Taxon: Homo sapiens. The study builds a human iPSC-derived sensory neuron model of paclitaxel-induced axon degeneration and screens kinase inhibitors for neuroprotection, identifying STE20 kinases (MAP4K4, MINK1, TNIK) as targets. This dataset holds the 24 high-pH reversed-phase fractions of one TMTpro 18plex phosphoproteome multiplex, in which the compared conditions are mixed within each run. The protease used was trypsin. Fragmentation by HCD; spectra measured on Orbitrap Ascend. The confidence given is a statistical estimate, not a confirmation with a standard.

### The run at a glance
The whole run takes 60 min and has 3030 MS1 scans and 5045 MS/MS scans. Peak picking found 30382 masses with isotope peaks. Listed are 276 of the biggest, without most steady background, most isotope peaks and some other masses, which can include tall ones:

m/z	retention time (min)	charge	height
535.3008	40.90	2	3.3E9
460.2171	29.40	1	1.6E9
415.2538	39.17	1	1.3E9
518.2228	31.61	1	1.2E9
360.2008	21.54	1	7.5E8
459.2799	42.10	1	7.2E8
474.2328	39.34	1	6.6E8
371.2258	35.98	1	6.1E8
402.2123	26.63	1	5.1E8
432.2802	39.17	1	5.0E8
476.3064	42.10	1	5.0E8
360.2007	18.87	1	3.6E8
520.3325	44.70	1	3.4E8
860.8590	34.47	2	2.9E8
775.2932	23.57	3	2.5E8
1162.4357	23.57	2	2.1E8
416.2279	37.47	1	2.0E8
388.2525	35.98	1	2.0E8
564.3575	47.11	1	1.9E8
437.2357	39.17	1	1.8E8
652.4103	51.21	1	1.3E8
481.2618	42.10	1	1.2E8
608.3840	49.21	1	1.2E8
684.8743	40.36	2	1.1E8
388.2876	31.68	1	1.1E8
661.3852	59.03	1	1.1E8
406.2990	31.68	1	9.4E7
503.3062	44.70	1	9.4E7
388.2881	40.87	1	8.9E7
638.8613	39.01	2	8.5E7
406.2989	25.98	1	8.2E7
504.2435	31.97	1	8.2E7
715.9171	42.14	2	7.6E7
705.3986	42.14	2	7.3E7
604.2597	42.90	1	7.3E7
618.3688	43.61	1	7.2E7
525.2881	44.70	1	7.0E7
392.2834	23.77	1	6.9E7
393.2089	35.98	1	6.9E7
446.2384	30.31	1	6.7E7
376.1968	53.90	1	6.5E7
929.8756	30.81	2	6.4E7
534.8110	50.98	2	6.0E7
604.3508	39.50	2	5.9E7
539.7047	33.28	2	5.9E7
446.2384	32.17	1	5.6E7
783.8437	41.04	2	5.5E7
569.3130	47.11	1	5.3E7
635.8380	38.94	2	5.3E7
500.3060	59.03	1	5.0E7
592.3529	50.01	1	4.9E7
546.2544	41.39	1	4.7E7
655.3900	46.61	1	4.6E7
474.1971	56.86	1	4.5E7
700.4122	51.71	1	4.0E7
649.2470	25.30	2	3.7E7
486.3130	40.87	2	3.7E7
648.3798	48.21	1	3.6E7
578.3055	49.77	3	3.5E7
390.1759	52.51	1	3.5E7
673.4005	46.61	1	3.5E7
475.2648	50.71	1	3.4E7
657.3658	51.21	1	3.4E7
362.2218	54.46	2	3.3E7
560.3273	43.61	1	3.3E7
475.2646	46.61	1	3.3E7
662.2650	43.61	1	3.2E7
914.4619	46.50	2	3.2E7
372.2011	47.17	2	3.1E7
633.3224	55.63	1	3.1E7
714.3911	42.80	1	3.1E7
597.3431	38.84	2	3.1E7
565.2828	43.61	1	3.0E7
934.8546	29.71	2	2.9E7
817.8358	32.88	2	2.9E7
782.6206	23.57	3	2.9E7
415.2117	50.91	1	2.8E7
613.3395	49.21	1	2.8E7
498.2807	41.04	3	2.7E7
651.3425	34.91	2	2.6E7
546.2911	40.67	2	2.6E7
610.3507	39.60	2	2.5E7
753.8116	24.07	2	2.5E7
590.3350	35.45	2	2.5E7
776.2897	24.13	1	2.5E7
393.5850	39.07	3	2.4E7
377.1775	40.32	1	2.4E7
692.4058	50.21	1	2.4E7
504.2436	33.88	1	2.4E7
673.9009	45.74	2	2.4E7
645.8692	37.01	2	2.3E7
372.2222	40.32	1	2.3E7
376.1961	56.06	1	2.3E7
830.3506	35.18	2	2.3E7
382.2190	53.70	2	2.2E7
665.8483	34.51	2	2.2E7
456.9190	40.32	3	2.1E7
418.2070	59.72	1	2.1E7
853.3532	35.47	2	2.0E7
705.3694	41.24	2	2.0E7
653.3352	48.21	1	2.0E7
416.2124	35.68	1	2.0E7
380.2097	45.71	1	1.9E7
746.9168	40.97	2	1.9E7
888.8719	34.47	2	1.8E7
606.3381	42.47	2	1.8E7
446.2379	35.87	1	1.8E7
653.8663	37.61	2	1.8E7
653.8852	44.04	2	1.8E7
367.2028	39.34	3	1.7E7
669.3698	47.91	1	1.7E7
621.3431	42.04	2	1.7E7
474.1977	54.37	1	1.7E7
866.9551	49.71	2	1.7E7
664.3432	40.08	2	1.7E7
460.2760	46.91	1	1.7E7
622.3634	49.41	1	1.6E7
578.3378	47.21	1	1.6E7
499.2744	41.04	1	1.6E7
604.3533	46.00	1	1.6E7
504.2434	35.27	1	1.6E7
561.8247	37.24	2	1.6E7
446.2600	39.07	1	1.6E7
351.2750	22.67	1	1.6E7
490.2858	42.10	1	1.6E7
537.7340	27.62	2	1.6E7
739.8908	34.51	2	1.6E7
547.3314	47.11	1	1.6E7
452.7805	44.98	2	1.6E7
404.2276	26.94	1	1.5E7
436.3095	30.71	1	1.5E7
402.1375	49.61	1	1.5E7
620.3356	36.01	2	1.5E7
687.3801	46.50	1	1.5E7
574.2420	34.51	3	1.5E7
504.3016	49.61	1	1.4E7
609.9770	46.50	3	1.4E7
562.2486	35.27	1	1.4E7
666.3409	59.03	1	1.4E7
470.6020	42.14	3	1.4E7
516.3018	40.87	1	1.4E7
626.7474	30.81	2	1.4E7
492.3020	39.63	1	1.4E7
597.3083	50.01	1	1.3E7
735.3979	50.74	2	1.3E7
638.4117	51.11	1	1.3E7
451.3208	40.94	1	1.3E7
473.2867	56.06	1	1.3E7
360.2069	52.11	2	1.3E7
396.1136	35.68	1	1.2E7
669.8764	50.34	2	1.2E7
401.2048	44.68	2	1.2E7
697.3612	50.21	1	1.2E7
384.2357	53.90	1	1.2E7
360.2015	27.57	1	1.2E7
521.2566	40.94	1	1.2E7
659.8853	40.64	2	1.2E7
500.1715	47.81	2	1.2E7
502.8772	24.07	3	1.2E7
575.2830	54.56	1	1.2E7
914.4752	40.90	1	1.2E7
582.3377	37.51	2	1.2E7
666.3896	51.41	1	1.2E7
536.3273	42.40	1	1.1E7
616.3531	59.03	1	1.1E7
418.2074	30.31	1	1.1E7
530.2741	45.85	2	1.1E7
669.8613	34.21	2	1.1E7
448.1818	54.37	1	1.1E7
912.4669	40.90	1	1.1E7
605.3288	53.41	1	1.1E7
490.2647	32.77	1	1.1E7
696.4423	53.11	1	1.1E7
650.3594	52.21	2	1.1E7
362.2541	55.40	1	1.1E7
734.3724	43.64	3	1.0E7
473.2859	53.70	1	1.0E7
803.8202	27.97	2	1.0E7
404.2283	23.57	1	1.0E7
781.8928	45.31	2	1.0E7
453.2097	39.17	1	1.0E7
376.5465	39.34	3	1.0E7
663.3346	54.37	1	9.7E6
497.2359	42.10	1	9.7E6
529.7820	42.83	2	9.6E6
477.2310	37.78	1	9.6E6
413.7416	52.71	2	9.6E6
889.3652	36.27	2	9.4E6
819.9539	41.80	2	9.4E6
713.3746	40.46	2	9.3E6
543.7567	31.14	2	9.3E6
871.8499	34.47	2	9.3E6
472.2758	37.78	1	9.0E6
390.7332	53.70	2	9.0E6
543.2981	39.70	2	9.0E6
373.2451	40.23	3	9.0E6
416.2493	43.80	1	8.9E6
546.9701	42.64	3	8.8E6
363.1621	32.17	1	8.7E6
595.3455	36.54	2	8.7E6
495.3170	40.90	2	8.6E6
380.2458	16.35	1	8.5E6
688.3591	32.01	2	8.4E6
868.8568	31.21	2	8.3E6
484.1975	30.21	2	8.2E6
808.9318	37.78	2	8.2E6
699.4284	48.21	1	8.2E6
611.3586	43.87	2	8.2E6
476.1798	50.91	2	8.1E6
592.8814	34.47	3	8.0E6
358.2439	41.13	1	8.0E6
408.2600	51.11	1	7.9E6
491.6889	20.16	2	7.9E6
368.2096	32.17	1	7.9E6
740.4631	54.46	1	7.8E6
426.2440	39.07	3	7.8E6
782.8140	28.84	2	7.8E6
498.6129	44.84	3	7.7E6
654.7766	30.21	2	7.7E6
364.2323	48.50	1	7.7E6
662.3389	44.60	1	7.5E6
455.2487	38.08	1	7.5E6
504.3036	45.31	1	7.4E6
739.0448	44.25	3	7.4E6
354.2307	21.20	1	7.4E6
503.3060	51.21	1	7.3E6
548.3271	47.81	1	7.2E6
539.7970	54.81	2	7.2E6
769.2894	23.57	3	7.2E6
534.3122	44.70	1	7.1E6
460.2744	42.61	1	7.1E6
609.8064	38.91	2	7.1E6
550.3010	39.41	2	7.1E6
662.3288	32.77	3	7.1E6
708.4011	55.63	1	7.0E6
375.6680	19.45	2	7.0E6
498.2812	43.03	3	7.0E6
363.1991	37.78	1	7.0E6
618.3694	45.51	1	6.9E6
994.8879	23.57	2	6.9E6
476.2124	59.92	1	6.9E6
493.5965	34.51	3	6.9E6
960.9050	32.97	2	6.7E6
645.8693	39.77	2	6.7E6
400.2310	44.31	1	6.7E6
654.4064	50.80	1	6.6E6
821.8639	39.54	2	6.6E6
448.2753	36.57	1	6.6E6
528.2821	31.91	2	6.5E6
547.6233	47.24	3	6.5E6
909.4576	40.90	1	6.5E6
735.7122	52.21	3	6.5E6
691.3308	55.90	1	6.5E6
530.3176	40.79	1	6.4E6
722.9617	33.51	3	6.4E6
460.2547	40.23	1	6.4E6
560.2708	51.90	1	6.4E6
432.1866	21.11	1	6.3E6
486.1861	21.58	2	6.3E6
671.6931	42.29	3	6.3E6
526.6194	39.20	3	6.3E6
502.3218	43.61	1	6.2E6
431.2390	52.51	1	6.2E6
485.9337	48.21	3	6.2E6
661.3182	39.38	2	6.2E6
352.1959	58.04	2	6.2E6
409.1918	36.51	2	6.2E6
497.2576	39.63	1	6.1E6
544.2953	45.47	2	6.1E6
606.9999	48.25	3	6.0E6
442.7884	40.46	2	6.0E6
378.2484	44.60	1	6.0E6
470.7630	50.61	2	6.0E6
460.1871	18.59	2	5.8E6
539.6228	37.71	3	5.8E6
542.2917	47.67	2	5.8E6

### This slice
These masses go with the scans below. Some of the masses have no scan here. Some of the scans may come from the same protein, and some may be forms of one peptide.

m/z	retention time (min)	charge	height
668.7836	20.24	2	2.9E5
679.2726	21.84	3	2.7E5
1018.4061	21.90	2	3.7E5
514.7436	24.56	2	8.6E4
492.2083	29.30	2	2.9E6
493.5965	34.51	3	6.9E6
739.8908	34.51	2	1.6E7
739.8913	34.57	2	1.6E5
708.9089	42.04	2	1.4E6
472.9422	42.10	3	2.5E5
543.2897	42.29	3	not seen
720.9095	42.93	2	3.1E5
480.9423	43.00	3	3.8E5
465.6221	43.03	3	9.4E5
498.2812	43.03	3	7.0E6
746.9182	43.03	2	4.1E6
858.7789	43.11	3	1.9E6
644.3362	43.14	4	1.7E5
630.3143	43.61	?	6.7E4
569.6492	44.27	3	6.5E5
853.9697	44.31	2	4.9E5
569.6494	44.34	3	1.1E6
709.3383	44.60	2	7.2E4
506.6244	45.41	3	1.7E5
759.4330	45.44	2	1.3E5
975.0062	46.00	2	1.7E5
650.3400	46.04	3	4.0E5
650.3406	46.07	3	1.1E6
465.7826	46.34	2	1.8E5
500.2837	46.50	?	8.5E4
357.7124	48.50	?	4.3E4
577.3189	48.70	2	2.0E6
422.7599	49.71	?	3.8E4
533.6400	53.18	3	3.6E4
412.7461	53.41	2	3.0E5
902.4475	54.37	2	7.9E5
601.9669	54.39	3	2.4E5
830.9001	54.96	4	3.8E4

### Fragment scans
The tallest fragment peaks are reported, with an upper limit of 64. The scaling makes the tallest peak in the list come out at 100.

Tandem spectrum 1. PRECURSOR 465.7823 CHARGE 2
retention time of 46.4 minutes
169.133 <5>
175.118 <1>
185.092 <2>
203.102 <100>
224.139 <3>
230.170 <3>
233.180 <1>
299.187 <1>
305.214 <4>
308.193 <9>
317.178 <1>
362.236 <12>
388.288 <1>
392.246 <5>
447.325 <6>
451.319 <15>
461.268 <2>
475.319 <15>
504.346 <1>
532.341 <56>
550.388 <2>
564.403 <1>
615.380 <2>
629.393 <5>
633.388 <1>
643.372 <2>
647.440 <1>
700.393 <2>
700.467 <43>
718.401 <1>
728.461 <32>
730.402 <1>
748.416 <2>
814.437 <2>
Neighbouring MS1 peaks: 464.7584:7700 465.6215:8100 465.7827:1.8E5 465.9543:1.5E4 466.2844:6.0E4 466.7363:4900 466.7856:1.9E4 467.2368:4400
Peak annotations:
y2 +PS 203.102
b1 +[TMTpro]-G 362.236
b2 +L 475.319
b3 +G 532.341
b4 +P 629.393
b5 +V 728.461
y2-H2O 185.092
a2 447.325
a3 504.346
a5 700.467
cleaved tag 305.214
Top candidate: [TMTpro]-GLGPVPS (65%)
Source protein: Protein scribble homolog (SCRIB, Q14160), if the peptide is right

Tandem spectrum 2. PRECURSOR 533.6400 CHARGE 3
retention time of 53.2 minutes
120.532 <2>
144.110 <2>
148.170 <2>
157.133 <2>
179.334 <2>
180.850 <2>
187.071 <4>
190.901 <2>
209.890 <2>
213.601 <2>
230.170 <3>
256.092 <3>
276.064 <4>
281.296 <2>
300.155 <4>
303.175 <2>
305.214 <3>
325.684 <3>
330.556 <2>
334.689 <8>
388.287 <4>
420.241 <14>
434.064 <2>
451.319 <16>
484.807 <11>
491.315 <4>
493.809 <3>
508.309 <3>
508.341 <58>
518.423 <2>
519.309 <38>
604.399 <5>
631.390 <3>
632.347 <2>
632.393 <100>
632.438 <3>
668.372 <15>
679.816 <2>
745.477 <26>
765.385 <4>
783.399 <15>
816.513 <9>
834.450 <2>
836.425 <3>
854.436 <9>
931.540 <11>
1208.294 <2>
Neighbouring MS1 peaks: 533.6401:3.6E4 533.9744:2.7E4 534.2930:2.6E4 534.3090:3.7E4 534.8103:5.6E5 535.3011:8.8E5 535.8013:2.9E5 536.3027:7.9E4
Peak annotations:
y1 +K[TMTpro] 451.319
y2 +G 508.341
y3 +C[Carbamidomethyl] 668.372
y3²⁺ 334.689
y4 +D 783.399
y5 +A 854.436
b1 +[TMTpro]-D 420.241
b2 +V 519.309
b3 +I 632.393
b4 +I 745.477
b5 +A 816.513
b6 +D 931.540
y4-H2O 765.385
y5-H2O 836.425
a2 491.315
a3 604.399
internal-AD 187.071
internal-DC[Carbamidomethyl] 276.064
internal-IAD 300.155
cleaved tag 305.214
Top candidate: [TMTpro]-DVIIADC[Carbamidomethyl]GK[TMTpro] (99%)
Source protein: Peptidyl-prolyl cis-trans isomerase B (PPIB, P23284)

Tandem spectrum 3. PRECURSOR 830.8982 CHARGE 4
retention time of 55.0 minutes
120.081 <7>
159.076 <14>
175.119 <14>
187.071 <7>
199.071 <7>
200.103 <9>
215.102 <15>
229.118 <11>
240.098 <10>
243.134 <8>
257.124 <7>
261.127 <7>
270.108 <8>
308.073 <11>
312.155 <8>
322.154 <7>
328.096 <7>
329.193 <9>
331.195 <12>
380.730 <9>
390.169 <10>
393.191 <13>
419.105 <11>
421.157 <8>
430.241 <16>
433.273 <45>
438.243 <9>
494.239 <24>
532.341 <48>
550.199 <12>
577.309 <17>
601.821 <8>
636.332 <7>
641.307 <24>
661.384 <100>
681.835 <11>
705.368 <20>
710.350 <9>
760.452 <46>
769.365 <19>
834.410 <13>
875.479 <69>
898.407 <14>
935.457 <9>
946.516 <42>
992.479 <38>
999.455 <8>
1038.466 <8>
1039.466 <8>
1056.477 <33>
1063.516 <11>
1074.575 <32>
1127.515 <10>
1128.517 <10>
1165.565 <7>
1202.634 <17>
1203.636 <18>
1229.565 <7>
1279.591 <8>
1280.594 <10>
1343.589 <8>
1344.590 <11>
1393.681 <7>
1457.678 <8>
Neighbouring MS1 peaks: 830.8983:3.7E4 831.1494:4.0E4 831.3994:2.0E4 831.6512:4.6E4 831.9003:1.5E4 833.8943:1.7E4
Peak annotations:
y1 +R 175.119
y2 +M[Oxidation] 322.154
y3 +A 393.191
y4 +T 494.239
y5 +F 641.307
y6 +Q 769.365
y7 +E 898.407
y8 +T 999.455
y9 +G 1056.477
y10 +A 1127.515
y12 +DT 1343.589
b1 +[TMTpro]-Q 433.273
b2 +V 532.341
b3 +E 661.384
b4 +V 760.452
b5 +D 875.479
b6 +A 946.516
b7 +Q 1074.575
b8 +Q 1202.634
y3-CH4SO 329.193
y4-CH4SO 430.241
y5-CH4SO 577.309
y5-H2O²⁺ 312.155
y6-CH4SO 705.368
y7-CH4SO 834.410
y8-CH4SO 935.457
y9-CH4SO 992.479
y9-H2O 1038.466
y10-CH4SO 1063.516
y12-CH4SO 1279.591
internal-GT 159.076
internal-DA 187.071
internal-AQ 200.103
internal-VD 215.102
internal-VE 229.118
internal-LE 243.134
internal-QQ 257.124
internal-M[Oxidation]L 261.127
internal-C[Carbamidomethyl]M[Oxidation] 308.073
internal-M[Oxidation]LE 390.169
internal-C[Carbamidomethyl]M[Oxidation]L 421.157
internal-C[Carbamidomethyl]M[Oxidation]LE 550.199
imm F 120.081
y9-H2O M+1 1039.466
y10 M+1 1128.517
b8 M+1 1203.636
y12-CH4SO M+1 1280.594
y12 M+1 1344.590
Top candidate: [TMTpro]-QVEVDAQQC[Carbamidomethyl]M[Oxidation]LEILDTAGTEQFTAM[Oxidation]R (99%)
Source protein: Ras-related protein Rap-1b (RAP1B, P61224) (or a close relative)

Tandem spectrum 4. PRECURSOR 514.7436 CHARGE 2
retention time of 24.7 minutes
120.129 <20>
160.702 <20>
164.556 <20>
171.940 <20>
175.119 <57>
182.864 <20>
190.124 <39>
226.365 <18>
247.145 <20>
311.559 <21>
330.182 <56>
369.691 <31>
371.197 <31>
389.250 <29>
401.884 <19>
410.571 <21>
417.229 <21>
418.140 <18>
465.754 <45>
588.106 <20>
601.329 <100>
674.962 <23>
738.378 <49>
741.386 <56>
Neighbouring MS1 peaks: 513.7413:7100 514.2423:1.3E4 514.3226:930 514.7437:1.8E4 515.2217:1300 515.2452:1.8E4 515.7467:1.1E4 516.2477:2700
Peak annotations: none made
Top candidate: no peptide assigned

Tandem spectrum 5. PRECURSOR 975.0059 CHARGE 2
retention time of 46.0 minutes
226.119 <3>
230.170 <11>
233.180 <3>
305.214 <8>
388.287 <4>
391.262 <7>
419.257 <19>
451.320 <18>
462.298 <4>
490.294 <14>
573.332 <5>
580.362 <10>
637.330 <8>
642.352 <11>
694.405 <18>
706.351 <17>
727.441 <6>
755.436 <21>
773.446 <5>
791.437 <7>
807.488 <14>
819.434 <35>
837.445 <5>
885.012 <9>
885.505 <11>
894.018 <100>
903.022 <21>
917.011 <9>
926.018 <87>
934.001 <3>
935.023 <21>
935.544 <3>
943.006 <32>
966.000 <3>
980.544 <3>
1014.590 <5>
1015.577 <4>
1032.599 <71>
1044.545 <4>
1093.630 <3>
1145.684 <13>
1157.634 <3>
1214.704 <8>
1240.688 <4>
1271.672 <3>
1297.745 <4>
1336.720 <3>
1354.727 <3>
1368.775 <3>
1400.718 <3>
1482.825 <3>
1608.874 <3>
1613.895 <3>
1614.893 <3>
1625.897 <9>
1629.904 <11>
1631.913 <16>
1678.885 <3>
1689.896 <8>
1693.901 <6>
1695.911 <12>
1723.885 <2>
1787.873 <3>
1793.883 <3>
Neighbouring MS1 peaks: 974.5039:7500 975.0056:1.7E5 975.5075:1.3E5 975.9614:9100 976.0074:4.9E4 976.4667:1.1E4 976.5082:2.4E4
Peak annotations:
y1 +K[TMTpro] 451.320
y2 +E 580.362
y3 +N 694.405
y4 +L 807.488
y5 +Q 935.544
y6 +P 1032.599
y7 +L 1145.684
b1 +[TMTpro]-N 419.257
b2 +A 490.294
b3 +M[Oxidation] 637.330
y6-H2O 1014.590
y6-NH3 1015.577
y8-H3PO4 1214.704
b3-CH4SO 573.332
b4-H3PO4 706.351
b5-H3PO4 819.434
b7-H3PO4 1044.545
b8-H3PO4 1157.634
b9-H3PO4 1271.672
b10-H3PO4 1400.718
a1 391.262
a2 462.298
precursor-H3PO4²⁺ 926.018
precursor-CH4SO²⁺ 943.006
precursor-H2O²⁺ 966.000
internal-PQ 226.119
cleaved tag 305.214
Top candidate: [TMTpro]-NAM[Oxidation]S[Phospho]LPQLNEK[TMTpro] (99%)
Source protein: Cdc42 effector protein 4 (CDC42EP4, Q9H3Q1)

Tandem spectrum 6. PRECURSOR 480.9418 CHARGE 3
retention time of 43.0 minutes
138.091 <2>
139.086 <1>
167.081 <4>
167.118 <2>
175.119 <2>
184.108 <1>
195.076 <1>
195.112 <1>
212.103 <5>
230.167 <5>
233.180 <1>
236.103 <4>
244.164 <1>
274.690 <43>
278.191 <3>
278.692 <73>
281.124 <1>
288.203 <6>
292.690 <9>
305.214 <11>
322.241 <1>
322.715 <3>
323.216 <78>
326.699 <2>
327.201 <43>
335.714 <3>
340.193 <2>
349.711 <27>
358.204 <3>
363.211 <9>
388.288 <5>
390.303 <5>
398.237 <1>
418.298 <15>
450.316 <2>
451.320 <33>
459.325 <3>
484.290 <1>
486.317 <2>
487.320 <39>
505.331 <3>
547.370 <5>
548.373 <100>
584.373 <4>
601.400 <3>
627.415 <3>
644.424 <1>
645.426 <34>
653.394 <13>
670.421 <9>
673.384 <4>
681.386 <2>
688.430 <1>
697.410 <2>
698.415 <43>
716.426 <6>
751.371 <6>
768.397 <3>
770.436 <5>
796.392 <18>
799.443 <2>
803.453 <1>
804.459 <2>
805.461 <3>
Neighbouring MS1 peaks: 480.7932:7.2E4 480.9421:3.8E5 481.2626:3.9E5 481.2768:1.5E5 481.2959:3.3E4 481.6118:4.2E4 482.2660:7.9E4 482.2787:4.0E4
Peak annotations:
y1 +K[TMTpro] 451.320
y2 +P 548.373
y2²⁺ 274.690
y3 +P 645.426
y3²⁺ 323.216
b1 +[TMTpro]-L 418.298
b4 +S[Phospho]PN 796.392
y3-H2O 627.415
b2-H3PO4 487.320
b3-H3PO4 584.373
b4-H3PO4 698.415
a1 390.303
a4 768.397
internal-PP-CO 167.118
internal-PN-CO 184.108
internal-PP 195.112
internal-PN 212.103
cleaved tag 305.214
Top candidate: [TMTpro]-LS[Phospho]PNPPK[TMTpro] (99%)
Source protein: SWI/SNF-related matrix-associated actin-dependent regulator of chromatin subfamily A member 2 (SMARCA2, P51531)

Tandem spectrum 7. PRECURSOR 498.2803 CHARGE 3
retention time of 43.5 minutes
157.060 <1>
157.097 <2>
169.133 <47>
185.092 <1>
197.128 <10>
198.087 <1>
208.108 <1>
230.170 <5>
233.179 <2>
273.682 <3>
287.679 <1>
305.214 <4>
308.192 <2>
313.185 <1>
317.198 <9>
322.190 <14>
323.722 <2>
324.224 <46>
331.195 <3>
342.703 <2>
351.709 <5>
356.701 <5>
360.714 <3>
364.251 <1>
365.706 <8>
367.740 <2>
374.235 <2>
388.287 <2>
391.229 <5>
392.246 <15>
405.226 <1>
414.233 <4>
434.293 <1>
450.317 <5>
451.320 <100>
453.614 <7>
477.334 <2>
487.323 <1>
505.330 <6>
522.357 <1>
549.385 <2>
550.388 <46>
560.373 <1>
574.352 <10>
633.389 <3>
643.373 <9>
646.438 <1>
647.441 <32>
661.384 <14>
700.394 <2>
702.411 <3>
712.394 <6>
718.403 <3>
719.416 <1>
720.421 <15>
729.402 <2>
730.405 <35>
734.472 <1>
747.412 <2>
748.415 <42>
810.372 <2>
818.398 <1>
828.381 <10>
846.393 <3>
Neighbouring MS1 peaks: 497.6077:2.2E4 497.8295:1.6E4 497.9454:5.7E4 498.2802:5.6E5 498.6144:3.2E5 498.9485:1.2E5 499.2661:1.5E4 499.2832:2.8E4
Peak annotations:
y1 +K[TMTpro] 451.320
y2 +V 550.388
y3 +P 647.441
y3²⁺ 324.224
y4 +S 734.472
y4²⁺ 367.740
b1 +[TMTpro]-S 392.246
b2 +L 505.330
b5 +S[Phospho]SS 846.393
y1-NH3 434.293
b2-H2O 487.323
b3-H3PO4 574.352
b4-H3PO4 661.384
b5-H3PO4 748.415
b5-H2O 828.381
a1 364.251
a2 477.334
a5 818.398
internal-SP-CO 157.097
internal-PV-CO 169.133
internal-SP 185.092
internal-PV 197.128
cleaved tag 305.214
Top candidate: [TMTpro]-SLS[Phospho]SSPVK[TMTpro] (95%)
Source protein: Cdc42 effector protein 4 (CDC42EP4, Q9H3Q1)

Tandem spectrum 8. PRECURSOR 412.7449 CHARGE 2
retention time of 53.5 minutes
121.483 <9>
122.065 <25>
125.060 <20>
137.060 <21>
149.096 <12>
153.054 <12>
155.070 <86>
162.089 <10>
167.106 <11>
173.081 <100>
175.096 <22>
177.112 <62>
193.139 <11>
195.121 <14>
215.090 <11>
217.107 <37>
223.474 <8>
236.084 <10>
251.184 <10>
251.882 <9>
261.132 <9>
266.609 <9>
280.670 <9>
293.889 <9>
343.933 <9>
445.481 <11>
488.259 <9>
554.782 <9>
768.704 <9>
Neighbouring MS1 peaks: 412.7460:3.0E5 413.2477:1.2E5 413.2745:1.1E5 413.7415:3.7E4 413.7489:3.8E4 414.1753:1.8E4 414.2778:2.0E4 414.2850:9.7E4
Peak annotations: none made
Top candidate: unidentified

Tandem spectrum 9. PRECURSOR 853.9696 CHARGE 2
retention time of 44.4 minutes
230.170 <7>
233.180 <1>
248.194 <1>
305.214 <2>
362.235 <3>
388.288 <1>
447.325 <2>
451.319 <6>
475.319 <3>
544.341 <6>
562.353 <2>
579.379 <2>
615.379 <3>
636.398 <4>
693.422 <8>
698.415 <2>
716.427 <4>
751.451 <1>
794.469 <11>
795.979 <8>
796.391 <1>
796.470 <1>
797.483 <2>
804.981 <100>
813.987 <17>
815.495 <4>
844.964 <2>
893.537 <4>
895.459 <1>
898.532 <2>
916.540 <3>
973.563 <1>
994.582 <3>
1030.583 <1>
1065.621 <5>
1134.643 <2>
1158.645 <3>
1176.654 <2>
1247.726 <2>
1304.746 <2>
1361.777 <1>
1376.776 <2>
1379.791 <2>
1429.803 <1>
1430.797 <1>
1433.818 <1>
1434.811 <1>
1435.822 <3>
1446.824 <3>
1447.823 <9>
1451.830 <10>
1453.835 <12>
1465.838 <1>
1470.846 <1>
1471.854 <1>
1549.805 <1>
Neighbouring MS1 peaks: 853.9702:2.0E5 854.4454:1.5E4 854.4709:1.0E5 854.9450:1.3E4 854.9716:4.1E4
Peak annotations:
y1 +K[TMTpro] 451.319
y2 +Q 579.379
y3 +G 636.398
y4 +G 693.422
y5 +T 794.469
y6 +V 893.537
y7 +T 994.582
y8 +A 1065.621
b1 +[TMTpro]-G 362.235
b2 +L 475.319
y2-NH3 562.353
y9-H3PO4 1134.643
y10-H3PO4 1247.726
b3-H3PO4 544.341
b4-H3PO4 615.379
b5-H3PO4 716.427
b5-H2O 796.391
b6-H3PO4 815.495
b6-H2O 895.459
b7-H3PO4 916.540
b8-H3PO4 973.563
b9-H3PO4 1030.583
b10-H3PO4 1158.645
a2 447.325
precursor-H3PO4²⁺ 804.981
precursor-H2O²⁺ 844.964
cleaved tag 305.214
Top candidate: [TMTpro]-GLS[Phospho]ATVTGGQK[TMTpro] (99%)
Source protein: Myelin proteolipid protein (PLP1, P60201)

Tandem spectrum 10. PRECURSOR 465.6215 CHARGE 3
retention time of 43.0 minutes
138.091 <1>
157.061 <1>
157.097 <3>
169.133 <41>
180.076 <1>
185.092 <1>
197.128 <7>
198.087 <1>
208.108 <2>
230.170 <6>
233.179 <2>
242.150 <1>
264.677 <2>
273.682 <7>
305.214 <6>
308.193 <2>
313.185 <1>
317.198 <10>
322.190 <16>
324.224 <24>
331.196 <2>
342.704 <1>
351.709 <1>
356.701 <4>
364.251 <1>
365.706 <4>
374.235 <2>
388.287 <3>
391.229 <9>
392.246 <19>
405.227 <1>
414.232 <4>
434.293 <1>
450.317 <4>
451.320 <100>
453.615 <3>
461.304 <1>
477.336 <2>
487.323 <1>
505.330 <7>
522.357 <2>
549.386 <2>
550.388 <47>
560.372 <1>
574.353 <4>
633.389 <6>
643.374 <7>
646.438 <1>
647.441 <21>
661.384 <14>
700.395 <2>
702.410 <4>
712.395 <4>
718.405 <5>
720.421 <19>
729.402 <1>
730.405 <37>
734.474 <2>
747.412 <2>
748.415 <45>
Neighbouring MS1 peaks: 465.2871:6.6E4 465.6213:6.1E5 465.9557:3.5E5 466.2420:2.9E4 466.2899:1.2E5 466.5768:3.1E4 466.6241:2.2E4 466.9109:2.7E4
Relative to scan 7, this peptide measures about 97.98 Da lighter. Shared peaks include that scan's b1, b2, y1, y2, y3, y3²⁺ and y4. Moved by the same mass: that scan's b5 to 748.415.
Peak annotations:
y1 +K[TMTpro] 451.320
y2 +V 550.388
y3 +P 647.441
y3²⁺ 324.224
y4 +S 734.474
b1 +[TMTpro]-S 392.246
b2 +L 505.330
b3 +S[Dehydrated] 574.353
b4 +S 661.384
b5 +S 748.415
y1-NH3 434.293
b2-H2O 487.323
b4-H2O 643.374
b5-H2O 730.405
a1 364.251
a2 477.336
a4 633.389
a5 720.421
internal-S[Dehydrated]S 157.061
internal-SP-CO 157.097
internal-PV-CO 169.133
internal-SP 185.092
internal-PV 197.128
cleaved tag 305.214
Top candidate: [TMTpro]-SLS[Dehydrated]SSPVK[TMTpro] (55%); alternatively [TMTpro]-SLSS[Dehydrated]SPVK[TMTpro] (35%)
Too few site-determining ions to place the modification firmly.
Source protein: Cdc42 effector protein 4 (CDC42EP4, Q9H3Q1)

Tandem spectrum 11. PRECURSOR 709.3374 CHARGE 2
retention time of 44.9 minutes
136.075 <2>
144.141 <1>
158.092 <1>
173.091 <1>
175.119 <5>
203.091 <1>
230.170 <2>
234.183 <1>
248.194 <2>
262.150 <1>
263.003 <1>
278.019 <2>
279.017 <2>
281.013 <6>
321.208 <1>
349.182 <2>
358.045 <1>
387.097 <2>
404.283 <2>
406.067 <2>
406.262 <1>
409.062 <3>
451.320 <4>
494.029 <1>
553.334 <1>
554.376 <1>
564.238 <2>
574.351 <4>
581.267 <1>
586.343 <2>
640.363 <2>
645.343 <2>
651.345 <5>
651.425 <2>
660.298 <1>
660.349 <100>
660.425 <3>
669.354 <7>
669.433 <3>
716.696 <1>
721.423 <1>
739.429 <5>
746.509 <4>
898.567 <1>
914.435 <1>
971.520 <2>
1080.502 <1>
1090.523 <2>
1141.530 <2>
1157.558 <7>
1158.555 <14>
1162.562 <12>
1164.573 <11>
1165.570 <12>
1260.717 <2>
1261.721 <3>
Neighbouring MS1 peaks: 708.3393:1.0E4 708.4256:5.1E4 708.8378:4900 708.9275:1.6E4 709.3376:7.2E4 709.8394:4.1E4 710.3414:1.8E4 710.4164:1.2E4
Peak annotations:
y1 +R 175.119
y2 +S 262.150
y3 +S 349.182
b1 +[TMTpro]-T 406.262
b2 +F 553.334
b3 +S 640.363
b4 +V 739.429
y1-NH3 158.092
y5-H3PO4 581.267
y8-H3PO4 914.435
b4-H2O 721.423
b6-H3PO4 971.520
precursor-H3PO4²⁺ 660.349
imm Y 136.075
Top candidate: [TMTpro]-TFSVYS[Phospho]SSR (98%)
Source protein: Vacuolar protein sorting-associated protein 51 homolog (VPS51, Q9UID3)

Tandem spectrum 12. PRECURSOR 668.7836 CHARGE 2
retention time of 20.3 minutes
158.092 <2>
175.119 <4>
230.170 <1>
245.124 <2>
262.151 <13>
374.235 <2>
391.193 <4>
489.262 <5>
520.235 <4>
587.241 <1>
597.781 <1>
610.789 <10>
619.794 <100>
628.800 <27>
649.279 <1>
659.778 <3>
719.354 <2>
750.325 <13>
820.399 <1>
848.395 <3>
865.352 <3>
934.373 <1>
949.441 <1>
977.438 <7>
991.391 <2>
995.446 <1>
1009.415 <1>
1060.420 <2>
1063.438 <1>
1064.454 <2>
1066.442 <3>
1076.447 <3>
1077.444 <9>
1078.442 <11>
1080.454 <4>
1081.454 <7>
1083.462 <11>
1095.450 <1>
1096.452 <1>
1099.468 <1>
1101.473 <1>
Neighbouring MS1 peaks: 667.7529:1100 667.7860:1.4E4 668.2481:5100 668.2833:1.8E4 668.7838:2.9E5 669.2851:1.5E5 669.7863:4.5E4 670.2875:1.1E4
Peak annotations:
y1 +R 175.119
y2 +S 262.151
y3 +E 391.193
y4 +E 520.235
y5 +E 649.279
y6 +T 750.325
y7 +D 865.352
b2 +[TMTpro]-S[Phospho]D 587.241
y1-NH3 158.092
y2-NH3 245.124
b2-H3PO4 489.262
b4-H3PO4 719.354
b5-H3PO4 848.395
b6-H3PO4 977.438
precursor-H3PO4²⁺ 619.794
precursor-H2O²⁺ 659.778
Top candidate: [TMTpro]-S[Phospho]DTEEESR (99%)
Source protein: Serine/Arginine-related protein 53 (RSRC1, Q96IZ7)

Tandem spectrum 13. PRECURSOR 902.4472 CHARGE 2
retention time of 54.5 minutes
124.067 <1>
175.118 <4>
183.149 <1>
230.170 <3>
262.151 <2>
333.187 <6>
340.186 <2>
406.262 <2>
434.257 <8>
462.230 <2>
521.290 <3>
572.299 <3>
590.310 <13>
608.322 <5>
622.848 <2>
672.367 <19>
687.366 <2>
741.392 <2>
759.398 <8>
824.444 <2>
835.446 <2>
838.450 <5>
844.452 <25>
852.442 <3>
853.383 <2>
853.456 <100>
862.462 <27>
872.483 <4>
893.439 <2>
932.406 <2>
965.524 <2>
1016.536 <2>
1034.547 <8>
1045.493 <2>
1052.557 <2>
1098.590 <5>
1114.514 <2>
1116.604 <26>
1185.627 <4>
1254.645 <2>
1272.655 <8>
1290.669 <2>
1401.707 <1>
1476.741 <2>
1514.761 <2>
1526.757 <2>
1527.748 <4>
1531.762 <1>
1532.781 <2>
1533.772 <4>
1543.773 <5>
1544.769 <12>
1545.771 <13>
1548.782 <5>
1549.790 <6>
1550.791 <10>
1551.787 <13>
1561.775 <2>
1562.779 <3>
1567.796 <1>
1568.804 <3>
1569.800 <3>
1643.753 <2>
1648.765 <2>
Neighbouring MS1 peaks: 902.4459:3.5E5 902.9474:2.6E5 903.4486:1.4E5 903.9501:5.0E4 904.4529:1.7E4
Peak annotations:
y1 +R 175.118
y2 +S 262.151
y3 +A 333.187
y4 +E 462.230
y6 +PL 672.367
y7 +S 759.398
y8 +L 872.483
y10 +PF 1116.604
b1 +[TMTpro]-E 434.257
b2 +S 521.290
b5 +S[Phospho]PF 932.406
b6 +L 1045.493
y7-H2O 741.392
y10-H2O 1098.590
y11-H3PO4 1185.627
y12-H3PO4 1272.655
b3-H3PO4 590.310
b4-H3PO4 687.366
b7-H3PO4 1034.547
b7-H2O 1114.514
a1 406.262
precursor-H3PO4²⁺ 853.456
precursor-H2O²⁺ 893.439
internal-PLE 340.186
Top candidate: [TMTpro]-ESS[Phospho]PFLSPLEASR (98%)
Source protein: Solute carrier family 12 member 4 (SLC12A4, Q9UP95)

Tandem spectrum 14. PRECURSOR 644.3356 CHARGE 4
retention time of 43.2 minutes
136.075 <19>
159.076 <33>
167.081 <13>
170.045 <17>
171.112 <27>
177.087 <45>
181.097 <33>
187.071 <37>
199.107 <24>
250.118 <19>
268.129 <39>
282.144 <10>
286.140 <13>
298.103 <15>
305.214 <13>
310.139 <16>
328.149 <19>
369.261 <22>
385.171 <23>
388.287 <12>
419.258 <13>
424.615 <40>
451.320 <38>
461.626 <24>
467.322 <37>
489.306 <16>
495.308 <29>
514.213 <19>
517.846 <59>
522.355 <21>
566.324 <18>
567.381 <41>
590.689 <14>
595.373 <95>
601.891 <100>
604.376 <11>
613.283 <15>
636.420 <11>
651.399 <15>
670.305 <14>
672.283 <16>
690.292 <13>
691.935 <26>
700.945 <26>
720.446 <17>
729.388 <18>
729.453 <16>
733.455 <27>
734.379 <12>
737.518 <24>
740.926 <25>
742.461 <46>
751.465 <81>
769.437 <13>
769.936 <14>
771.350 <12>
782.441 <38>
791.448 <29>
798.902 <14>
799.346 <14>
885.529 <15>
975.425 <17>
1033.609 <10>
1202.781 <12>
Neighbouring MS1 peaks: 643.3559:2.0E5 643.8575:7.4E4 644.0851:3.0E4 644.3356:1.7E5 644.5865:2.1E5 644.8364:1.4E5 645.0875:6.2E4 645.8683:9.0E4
Peak annotations:
y2 +AS 177.087
y7 690.292
y10 +PTS 975.425
b1 +[TMTpro]-K[TMTpro] 737.518
b1²⁺ 369.261
b3²⁺ +PV 467.322
b4²⁺ +T 517.846
b5²⁺ +V 567.381
y2-H2O 159.076
y7-H2O 672.283
b6-H3PO4 1202.781
b6-H3PO4²⁺ 601.891
b8-H3PO4²⁺ 700.945
b8-H2O²⁺ 740.926
b9-H3PO4²⁺ 751.465
b9-H2O²⁺ 791.448
internal-PTS-H2O 268.129
internal-PTS 286.140
internal-PTE-H2O 310.139
internal-PTE 328.149
internal-PTEG 385.171
internal-PTEGE 514.213
internal-PTSPTE 613.283
cleaved tag 305.214
Top candidate: [TMTpro]-K[TMTpro]PVTVS[Phospho]PTTPTSPTEGEAS (98%)
Source protein: Cytoplasmic dynein 1 light intermediate chain 1 (DYNC1LI1, Q9Y6G9)

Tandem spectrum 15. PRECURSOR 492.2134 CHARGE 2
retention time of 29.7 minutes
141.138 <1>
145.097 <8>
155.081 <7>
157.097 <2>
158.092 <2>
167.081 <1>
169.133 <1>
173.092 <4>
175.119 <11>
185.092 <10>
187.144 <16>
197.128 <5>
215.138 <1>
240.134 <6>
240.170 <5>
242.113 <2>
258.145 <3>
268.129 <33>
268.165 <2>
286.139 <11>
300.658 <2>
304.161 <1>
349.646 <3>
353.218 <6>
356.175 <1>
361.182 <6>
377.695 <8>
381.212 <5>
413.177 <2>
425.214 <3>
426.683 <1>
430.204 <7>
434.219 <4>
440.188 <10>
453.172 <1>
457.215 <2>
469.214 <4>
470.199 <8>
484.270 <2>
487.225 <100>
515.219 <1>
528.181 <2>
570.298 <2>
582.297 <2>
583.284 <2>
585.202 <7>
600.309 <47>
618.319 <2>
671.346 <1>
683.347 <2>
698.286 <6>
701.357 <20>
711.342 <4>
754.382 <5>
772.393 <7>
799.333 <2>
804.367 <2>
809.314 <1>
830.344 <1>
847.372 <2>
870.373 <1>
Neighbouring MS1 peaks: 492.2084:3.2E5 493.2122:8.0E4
Peak annotations:
y1 +R 175.119
y2 +E 304.161
y3 +G 361.182
y4 +S[Phospho] 528.181
y5 +G 585.202
y6 +L 698.286
y6²⁺ 349.646
y7 +T 799.333
y8 +A 870.373
b2 +[Acetyl]-AA 185.092
b3 +T 286.139
y1-NH3 158.092
y4-H3PO4 430.204
y5-H3PO4 487.225
y6-H3PO4 600.309
y6-H3PO4²⁺ 300.658
y7-H3PO4 701.357
y8-H3PO4 772.393
y8-H2O²⁺ 426.683
b2-H2O 167.081
b3-H2O 268.129
b4-H2O 381.212
a2 157.097
a3 258.145
internal-AT-CO 145.097
internal-AT-H2O 155.081
internal-AT 173.092
internal-TL-CO 187.144
internal-TL-H2O 197.128
internal-TL 215.138
Top candidate: [Acetyl]-AATLGS[Phospho]GER (99%)
Source protein: DnaJ homolog subfamily C member 18 (DNAJC18, Q9H819)

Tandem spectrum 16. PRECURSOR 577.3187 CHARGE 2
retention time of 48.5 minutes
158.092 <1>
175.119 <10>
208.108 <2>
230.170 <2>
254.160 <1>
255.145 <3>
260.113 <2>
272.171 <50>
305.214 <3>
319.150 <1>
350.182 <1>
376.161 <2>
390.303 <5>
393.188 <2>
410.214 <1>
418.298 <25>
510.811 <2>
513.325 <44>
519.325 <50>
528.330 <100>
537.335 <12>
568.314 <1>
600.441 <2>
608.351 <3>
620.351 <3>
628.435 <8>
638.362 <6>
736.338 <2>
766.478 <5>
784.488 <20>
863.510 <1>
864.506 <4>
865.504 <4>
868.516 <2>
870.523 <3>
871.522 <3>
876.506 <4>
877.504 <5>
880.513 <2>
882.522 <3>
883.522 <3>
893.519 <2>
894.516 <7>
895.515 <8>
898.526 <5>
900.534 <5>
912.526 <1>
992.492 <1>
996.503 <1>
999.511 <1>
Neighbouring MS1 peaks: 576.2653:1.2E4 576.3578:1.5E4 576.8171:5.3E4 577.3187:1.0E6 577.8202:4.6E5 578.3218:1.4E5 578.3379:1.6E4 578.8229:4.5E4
Peak annotations:
y1 +R 175.119
y2 +P 272.171
y6 736.338
b1 +[TMTpro]-L 418.298
b3 +PL 628.435
y1-NH3 158.092
y2-H2O 254.160
y2-NH3 255.145
y6-H3PO4 638.362
b5-H3PO4 784.488
a1 390.303
a3 600.441
precursor-H3PO4²⁺ 528.330
precursor-H2O²⁺ 568.314
cleaved tag 305.214
Top candidate: [TMTpro]-LPLSS[Phospho]PR (75%); alternatively [TMTpro]-LPISS[Phospho]PR (20%)
Leucine and isoleucine cannot be told apart here.
Source protein: Protocadherin-17 (PCDH17, O14917) (or a close relative)

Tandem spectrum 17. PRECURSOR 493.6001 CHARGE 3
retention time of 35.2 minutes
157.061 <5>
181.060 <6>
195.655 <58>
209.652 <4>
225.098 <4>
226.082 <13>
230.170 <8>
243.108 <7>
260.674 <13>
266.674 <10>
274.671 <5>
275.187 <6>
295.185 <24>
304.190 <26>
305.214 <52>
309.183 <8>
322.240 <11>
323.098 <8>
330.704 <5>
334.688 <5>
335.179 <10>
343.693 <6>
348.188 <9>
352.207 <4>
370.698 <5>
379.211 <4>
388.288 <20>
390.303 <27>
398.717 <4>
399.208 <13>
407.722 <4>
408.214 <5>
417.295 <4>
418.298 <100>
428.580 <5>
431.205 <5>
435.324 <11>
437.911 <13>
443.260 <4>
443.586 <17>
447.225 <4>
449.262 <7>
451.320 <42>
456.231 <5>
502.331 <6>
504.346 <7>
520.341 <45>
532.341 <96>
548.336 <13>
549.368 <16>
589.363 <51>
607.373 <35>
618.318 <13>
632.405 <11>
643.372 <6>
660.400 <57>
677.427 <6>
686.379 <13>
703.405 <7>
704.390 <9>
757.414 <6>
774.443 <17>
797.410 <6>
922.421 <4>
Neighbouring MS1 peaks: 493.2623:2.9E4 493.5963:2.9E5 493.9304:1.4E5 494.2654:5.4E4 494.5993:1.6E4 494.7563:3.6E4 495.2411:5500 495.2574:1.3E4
Peak annotations:
y1 +K[TMTpro] 451.320
y2 +S[Phospho] 618.318
b1 +[TMTpro]-I 418.298
b2 +N 532.341
b3 +Q 660.400
b4 +N 774.443
y2-H3PO4 520.341
y2-H3PO4²⁺ 260.674
y3-H3PO4 607.373
y3-H3PO4²⁺ 304.190
b3-NH3 643.372
b4-NH3 757.414
a1 390.303
a2 504.346
a3 632.405
internal-NQ 243.108
cleaved tag 305.214
Top candidate: [TMTpro]-INQNSS[Phospho]K[TMTpro] (99%)
Source protein: tRNA (guanine(6)-N(2))-methyltransferase THUMP3 (THUMPD3, Q9BV44)

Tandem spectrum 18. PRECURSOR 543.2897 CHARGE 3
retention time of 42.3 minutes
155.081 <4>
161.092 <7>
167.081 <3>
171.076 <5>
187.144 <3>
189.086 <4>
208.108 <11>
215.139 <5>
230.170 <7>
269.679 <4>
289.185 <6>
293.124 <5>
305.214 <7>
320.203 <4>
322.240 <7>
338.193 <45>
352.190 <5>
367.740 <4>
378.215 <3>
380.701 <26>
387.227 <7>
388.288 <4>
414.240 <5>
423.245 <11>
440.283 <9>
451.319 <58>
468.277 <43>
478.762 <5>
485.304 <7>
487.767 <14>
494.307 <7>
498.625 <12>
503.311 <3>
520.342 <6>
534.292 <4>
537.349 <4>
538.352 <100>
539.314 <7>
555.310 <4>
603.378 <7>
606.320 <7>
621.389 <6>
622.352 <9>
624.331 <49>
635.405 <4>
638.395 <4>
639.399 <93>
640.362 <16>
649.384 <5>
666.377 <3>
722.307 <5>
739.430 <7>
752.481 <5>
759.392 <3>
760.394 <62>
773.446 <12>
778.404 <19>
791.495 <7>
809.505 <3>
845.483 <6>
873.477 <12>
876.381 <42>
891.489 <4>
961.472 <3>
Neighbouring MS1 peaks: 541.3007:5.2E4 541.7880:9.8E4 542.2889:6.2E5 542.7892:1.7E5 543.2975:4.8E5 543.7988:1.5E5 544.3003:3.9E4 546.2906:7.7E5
Peak annotations:
y1 +K[TMTpro] 451.319
y2 +S 538.352
y2²⁺ 269.679
y3 +T 639.399
y3²⁺ 320.203
y4 +L 752.481
y5 +G 809.505
b1 +[TMTpro]-Y 468.277
b2 +S 555.310
b3 +S[Phospho] 722.307
b5 +PG 876.381
y2-H2O 520.342
y3-H2O 621.389
y4-H2O²⁺ 367.740
y5-H2O 791.495
b3-H3PO4 624.331
b5-H3PO4 778.404
b6-H3PO4 891.489
a1 440.283
internal-PG 155.081
internal-TS-CO 161.092
internal-TS-H2O 171.076
internal-LT-CO 187.144
internal-TS 189.086
internal-LT 215.139
cleaved tag 305.214
Top candidate: [TMTpro]-YSS[Phospho]PGLTSK[TMTpro] (95%)
Source protein: Target of rapamycin complex 2 subunit MAPKAP1 (MAPKAP1, Q9BPZ7)

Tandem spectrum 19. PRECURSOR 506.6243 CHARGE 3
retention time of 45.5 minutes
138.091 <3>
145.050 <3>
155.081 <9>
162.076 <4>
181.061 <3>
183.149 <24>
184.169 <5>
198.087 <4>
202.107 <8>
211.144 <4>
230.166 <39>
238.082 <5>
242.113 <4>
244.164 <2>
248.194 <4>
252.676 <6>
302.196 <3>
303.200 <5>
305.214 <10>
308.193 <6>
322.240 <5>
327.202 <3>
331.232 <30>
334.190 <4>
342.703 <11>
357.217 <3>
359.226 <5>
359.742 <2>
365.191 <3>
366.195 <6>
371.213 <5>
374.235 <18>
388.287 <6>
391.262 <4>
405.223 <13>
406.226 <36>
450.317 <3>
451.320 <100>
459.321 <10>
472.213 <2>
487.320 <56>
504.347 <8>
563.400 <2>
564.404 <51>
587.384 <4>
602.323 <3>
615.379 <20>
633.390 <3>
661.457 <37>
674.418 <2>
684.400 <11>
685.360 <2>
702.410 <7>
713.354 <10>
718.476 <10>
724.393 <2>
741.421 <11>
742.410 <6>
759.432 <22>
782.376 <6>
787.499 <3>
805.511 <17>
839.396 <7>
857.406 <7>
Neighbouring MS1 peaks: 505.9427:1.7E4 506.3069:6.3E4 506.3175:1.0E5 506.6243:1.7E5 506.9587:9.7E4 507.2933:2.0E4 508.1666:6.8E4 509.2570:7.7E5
Peak annotations:
y1 +K[TMTpro] 451.320
y2 +L 564.404
y3 +P 661.457
y3²⁺ 331.232
y4 +G 718.476
y4²⁺ 359.742
y5 +S 805.511
b1 +[TMTpro]-S[Phospho] 472.213
b3 +IQ 713.354
b5 +SG 857.406
y5-H2O 787.499
b2-H3PO4 487.320
b3-H3PO4 615.379
b4-H3PO4 702.410
b4-H2O 782.376
b5-H3PO4 759.432
b5-H2O 839.396
a3 685.360
internal-GP 155.081
internal-PL-CO 183.149
internal-PL 211.144
internal-SGP 242.113
cleaved tag 305.214
Top candidate: [TMTpro]-S[Phospho]IQSGPLK[TMTpro] (99%)
Source protein: MICOS complex subunit MIC60 (IMMT, Q16891)

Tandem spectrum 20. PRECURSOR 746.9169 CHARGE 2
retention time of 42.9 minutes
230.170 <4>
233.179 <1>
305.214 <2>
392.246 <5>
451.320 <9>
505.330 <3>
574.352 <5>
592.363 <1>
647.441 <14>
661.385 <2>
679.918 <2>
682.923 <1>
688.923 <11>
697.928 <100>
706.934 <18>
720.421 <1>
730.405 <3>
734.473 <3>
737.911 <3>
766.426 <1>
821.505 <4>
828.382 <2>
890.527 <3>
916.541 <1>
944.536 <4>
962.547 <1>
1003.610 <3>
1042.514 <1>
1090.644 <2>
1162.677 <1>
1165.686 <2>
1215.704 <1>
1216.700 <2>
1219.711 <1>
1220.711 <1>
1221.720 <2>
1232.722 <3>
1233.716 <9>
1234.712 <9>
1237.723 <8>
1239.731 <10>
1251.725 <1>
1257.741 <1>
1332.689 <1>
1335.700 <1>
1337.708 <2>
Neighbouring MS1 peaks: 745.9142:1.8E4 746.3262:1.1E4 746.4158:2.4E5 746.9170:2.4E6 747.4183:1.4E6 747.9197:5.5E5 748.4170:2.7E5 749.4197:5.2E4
The same neutral mass as scan 7, at another charge. Recurring here: scan 7's b1, b2, y1, y3 and y4.
Peak annotations:
y1 +K[TMTpro] 451.320
y3 +PV 647.441
y4 +S 734.473
y5 +S 821.505
b1 +[TMTpro]-S 392.246
b2 +L 505.330
b7 1042.514
y6-H3PO4 890.527
y7-H3PO4 1003.610
b3-H3PO4 574.352
b4-H3PO4 661.385
b5-H2O 828.382
b7-H3PO4 944.536
precursor-H3PO4²⁺ 697.928
precursor-H2O²⁺ 737.911
cleaved tag 305.214
Top candidate: [TMTpro]-SLS[Phospho]SSPVK[TMTpro] (75%); alternatively [TMTpro]-SLSS[Phospho]SPVK[TMTpro] (20%)
Too few site-determining ions to place the modification firmly.
Source protein: Cdc42 effector protein 4 (CDC42EP4, Q9H3Q1)

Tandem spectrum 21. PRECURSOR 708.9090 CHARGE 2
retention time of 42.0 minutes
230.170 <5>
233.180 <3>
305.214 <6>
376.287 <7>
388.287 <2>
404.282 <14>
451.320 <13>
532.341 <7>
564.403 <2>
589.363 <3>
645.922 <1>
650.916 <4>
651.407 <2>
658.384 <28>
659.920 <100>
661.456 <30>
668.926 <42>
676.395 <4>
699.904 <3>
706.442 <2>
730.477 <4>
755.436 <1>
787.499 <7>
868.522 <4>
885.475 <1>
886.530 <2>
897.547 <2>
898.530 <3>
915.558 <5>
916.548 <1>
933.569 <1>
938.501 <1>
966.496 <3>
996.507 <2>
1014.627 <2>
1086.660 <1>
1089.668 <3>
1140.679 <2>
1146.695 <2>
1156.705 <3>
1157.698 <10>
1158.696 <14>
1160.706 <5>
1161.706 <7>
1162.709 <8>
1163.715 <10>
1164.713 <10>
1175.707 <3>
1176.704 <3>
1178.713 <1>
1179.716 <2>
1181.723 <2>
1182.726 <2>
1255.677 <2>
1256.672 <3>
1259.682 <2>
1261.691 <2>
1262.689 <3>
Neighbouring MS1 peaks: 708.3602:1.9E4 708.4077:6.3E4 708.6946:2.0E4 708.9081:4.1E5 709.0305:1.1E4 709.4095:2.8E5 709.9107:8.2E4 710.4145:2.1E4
Peak annotations:
y1 +K[TMTpro] 451.320
y2 +L 564.403
y3 +P 661.456
y5 +GS[Phospho] 885.475
b1 +[TMTpro]-V 404.282
b2 +Q 532.341
b3 +G 589.363
b6 +S[Phospho]PL 966.496
y4-H3PO4 730.477
y5-H3PO4 787.499
y6-H3PO4 915.558
y6-NH3 996.507
b4-H3PO4 658.384
b5-H3PO4 755.436
b6-H3PO4 868.522
a1 376.287
a6 938.501
precursor-H3PO4²⁺ 659.920
precursor-H2O²⁺ 699.904
cleaved tag 305.214
Top candidate: [TMTpro]-VQGS[Phospho]PLK[TMTpro] (99%)
Source protein: A-kinase anchor protein 12 (AKAP12, Q02952)

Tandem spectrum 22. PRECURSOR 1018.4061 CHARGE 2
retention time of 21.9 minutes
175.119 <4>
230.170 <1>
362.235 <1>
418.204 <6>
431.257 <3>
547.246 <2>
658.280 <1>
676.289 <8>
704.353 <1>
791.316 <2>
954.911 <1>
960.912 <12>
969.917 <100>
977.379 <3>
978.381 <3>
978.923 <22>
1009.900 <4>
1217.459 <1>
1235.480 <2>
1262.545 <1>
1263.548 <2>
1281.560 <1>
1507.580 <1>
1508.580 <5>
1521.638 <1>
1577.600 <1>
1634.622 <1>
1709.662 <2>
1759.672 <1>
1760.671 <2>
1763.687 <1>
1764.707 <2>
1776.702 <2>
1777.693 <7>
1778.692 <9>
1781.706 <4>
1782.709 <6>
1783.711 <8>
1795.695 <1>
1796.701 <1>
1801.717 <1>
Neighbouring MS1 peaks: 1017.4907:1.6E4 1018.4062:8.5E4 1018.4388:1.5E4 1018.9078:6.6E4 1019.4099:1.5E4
Peak annotations:
y1 +R 175.119
y4 +GGE 418.204
y5 +E 547.246
y6 +E 676.289
y7 +D 791.316
y9 +GE 977.379
y14 1507.580
b1 +[TMTpro]-G 362.235
y6-H2O 658.280
y11-NH3 1217.459
b2-H3PO4 431.257
b5-H3PO4 704.353
b10-H3PO4 1262.545
precursor-NH3²⁺ 1009.900
y9 M+1 978.381
Top candidate: [TMTpro]-GS[Phospho]GSEQEGEDEEGGER (95%)
Source protein: RNA polymerase-associated protein CTR9 homolog (CTR9, Q6PD62)

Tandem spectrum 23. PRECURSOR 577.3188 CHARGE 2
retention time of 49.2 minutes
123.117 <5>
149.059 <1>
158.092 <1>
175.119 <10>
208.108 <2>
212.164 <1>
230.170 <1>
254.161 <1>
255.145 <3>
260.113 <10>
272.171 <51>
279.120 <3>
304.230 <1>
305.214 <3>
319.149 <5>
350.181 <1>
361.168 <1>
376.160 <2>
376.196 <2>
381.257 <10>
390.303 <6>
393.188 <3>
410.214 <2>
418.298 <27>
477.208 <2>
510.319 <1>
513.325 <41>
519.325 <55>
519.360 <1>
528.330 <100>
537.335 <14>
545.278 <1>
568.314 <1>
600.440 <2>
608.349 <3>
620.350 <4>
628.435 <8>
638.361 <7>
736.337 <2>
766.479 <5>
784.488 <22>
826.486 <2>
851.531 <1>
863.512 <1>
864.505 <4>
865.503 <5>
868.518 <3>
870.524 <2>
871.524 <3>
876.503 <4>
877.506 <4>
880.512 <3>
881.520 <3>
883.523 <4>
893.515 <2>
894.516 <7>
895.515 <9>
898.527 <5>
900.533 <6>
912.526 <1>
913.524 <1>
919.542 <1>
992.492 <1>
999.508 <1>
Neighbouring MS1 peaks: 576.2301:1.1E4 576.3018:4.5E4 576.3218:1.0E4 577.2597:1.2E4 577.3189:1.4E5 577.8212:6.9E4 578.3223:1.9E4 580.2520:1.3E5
Peak annotations:
y1 +R 175.119
y2 +P 272.171
y6 736.337
b1 +[TMTpro]-L 418.298
b3 +PL 628.435
y1-NH3 158.092
y2-H2O 254.161
y2-NH3 255.145
y6-H3PO4 638.361
b5-H3PO4 784.488
a1 390.303
a3 600.440
precursor-H3PO4²⁺ 528.330
precursor-H2O²⁺ 568.314
cleaved tag 305.214
Top candidate: [TMTpro]-LPLSS[Phospho]PR (70%); alternatively [TMTpro]-LPISS[Phospho]PR (20%)
Leucine and isoleucine cannot be told apart here.
Source protein: Protocadherin-17 (PCDH17, O14917) (or a close relative)

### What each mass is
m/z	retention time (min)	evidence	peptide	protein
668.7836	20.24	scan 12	[TMTpro]-S[Phospho]DTEEESR	RSRC1
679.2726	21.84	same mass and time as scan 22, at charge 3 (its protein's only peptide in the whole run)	[TMTpro]-GS[Phospho]GSEQEGEDEEGGER	CTR9 (rests on one peptide)
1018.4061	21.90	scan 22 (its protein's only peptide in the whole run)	[TMTpro]-GS[Phospho]GSEQEGEDEEGGER	CTR9 (rests on one peptide)
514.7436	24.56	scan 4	unknown	-
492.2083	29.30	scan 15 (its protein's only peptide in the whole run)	[Acetyl]-AATLGS[Phospho]GER	DNAJC18 (rests on one peptide)
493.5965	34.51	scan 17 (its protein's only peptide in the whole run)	[TMTpro]-INQNSS[Phospho]K[TMTpro]	THUMPD3 (rests on one peptide)
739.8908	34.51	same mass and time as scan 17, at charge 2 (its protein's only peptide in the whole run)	[TMTpro]-INQNSS[Phospho]K[TMTpro]	THUMPD3 (rests on one peptide)
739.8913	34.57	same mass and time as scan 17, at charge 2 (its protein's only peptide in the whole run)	[TMTpro]-INQNSS[Phospho]K[TMTpro]	THUMPD3 (rests on one peptide)
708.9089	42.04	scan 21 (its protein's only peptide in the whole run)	[TMTpro]-VQGS[Phospho]PLK[TMTpro]	AKAP12 (rests on one peptide)
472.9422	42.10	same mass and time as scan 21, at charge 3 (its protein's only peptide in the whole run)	[TMTpro]-VQGS[Phospho]PLK[TMTpro]	AKAP12 (rests on one peptide)
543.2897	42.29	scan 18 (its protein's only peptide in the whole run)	[TMTpro]-YSS[Phospho]PGLTSK[TMTpro]	MAPKAP1 (rests on one peptide)
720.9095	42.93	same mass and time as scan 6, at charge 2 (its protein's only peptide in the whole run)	[TMTpro]-LS[Phospho]PNPPK[TMTpro]	SMARCA2 (rests on one peptide)
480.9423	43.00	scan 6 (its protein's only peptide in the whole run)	[TMTpro]-LS[Phospho]PNPPK[TMTpro]	SMARCA2 (rests on one peptide)
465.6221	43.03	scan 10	[TMTpro]-SLS[Dehydrated]SSPVK[TMTpro] (site uncertain)	CDC42EP4
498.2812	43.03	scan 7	[TMTpro]-SLS[Phospho]SSPVK[TMTpro]	CDC42EP4
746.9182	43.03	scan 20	[TMTpro]-SLS[Phospho]SSPVK[TMTpro] (site uncertain)	CDC42EP4
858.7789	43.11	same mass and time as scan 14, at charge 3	[TMTpro]-K[TMTpro]PVTVS[Phospho]PTTPTSPTEGEAS	DYNC1LI1
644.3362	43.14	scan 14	[TMTpro]-K[TMTpro]PVTVS[Phospho]PTTPTSPTEGEAS	DYNC1LI1
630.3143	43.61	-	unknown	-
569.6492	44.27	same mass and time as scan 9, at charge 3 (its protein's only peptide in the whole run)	[TMTpro]-GLS[Phospho]ATVTGGQK[TMTpro]	PLP1 (rests on one peptide)
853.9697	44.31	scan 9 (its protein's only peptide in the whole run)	[TMTpro]-GLS[Phospho]ATVTGGQK[TMTpro]	PLP1 (rests on one peptide)
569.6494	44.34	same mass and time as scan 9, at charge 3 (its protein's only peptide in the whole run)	[TMTpro]-GLS[Phospho]ATVTGGQK[TMTpro]	PLP1 (rests on one peptide)
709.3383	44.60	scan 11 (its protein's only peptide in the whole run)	[TMTpro]-TFSVYS[Phospho]SSR	VPS51 (rests on one peptide)
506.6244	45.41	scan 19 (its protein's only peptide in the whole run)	[TMTpro]-S[Phospho]IQSGPLK[TMTpro]	IMMT (rests on one peptide)
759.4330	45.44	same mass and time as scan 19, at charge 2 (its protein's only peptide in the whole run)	[TMTpro]-S[Phospho]IQSGPLK[TMTpro]	IMMT (rests on one peptide)
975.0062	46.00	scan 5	[TMTpro]-NAM[Oxidation]S[Phospho]LPQLNEK[TMTpro]	CDC42EP4
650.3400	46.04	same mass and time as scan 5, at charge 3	[TMTpro]-NAM[Oxidation]S[Phospho]LPQLNEK[TMTpro]	CDC42EP4
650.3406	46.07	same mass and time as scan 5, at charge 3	[TMTpro]-NAM[Oxidation]S[Phospho]LPQLNEK[TMTpro]	CDC42EP4
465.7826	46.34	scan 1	[TMTpro]-GLGPVPS (uncertain)	SCRIB, if the peptide is right
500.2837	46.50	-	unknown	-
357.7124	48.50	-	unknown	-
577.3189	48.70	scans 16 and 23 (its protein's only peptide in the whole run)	[TMTpro]-LPLSS[Phospho]PR (I or L uncertain)	PCDH17 (or a close relative) (rests on one peptide)
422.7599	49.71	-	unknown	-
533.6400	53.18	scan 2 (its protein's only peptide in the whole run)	[TMTpro]-DVIIADC[Carbamidomethyl]GK[TMTpro]	PPIB (rests on one peptide)
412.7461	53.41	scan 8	unknown	-
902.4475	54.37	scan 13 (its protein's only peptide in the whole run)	[TMTpro]-ESS[Phospho]PFLSPLEASR	SLC12A4 (rests on one peptide)
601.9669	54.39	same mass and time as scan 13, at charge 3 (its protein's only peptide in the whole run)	[TMTpro]-ESS[Phospho]PFLSPLEASR	SLC12A4 (rests on one peptide)
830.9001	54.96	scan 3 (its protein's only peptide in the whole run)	[TMTpro]-QVEVDAQQC[Carbamidomethyl]M[Oxidation]LEILDTAGTEQFTAM[Oxidation]R	RAP1B (or a close relative) (rests on one peptide)

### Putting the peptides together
- Scans 5, 7, 10 and 20: 2 peptides of Cdc42 effector protein 4 (CDC42EP4, Q9H3Q1). These scans cover residues 115-125 and 138-145 of its 356 residues.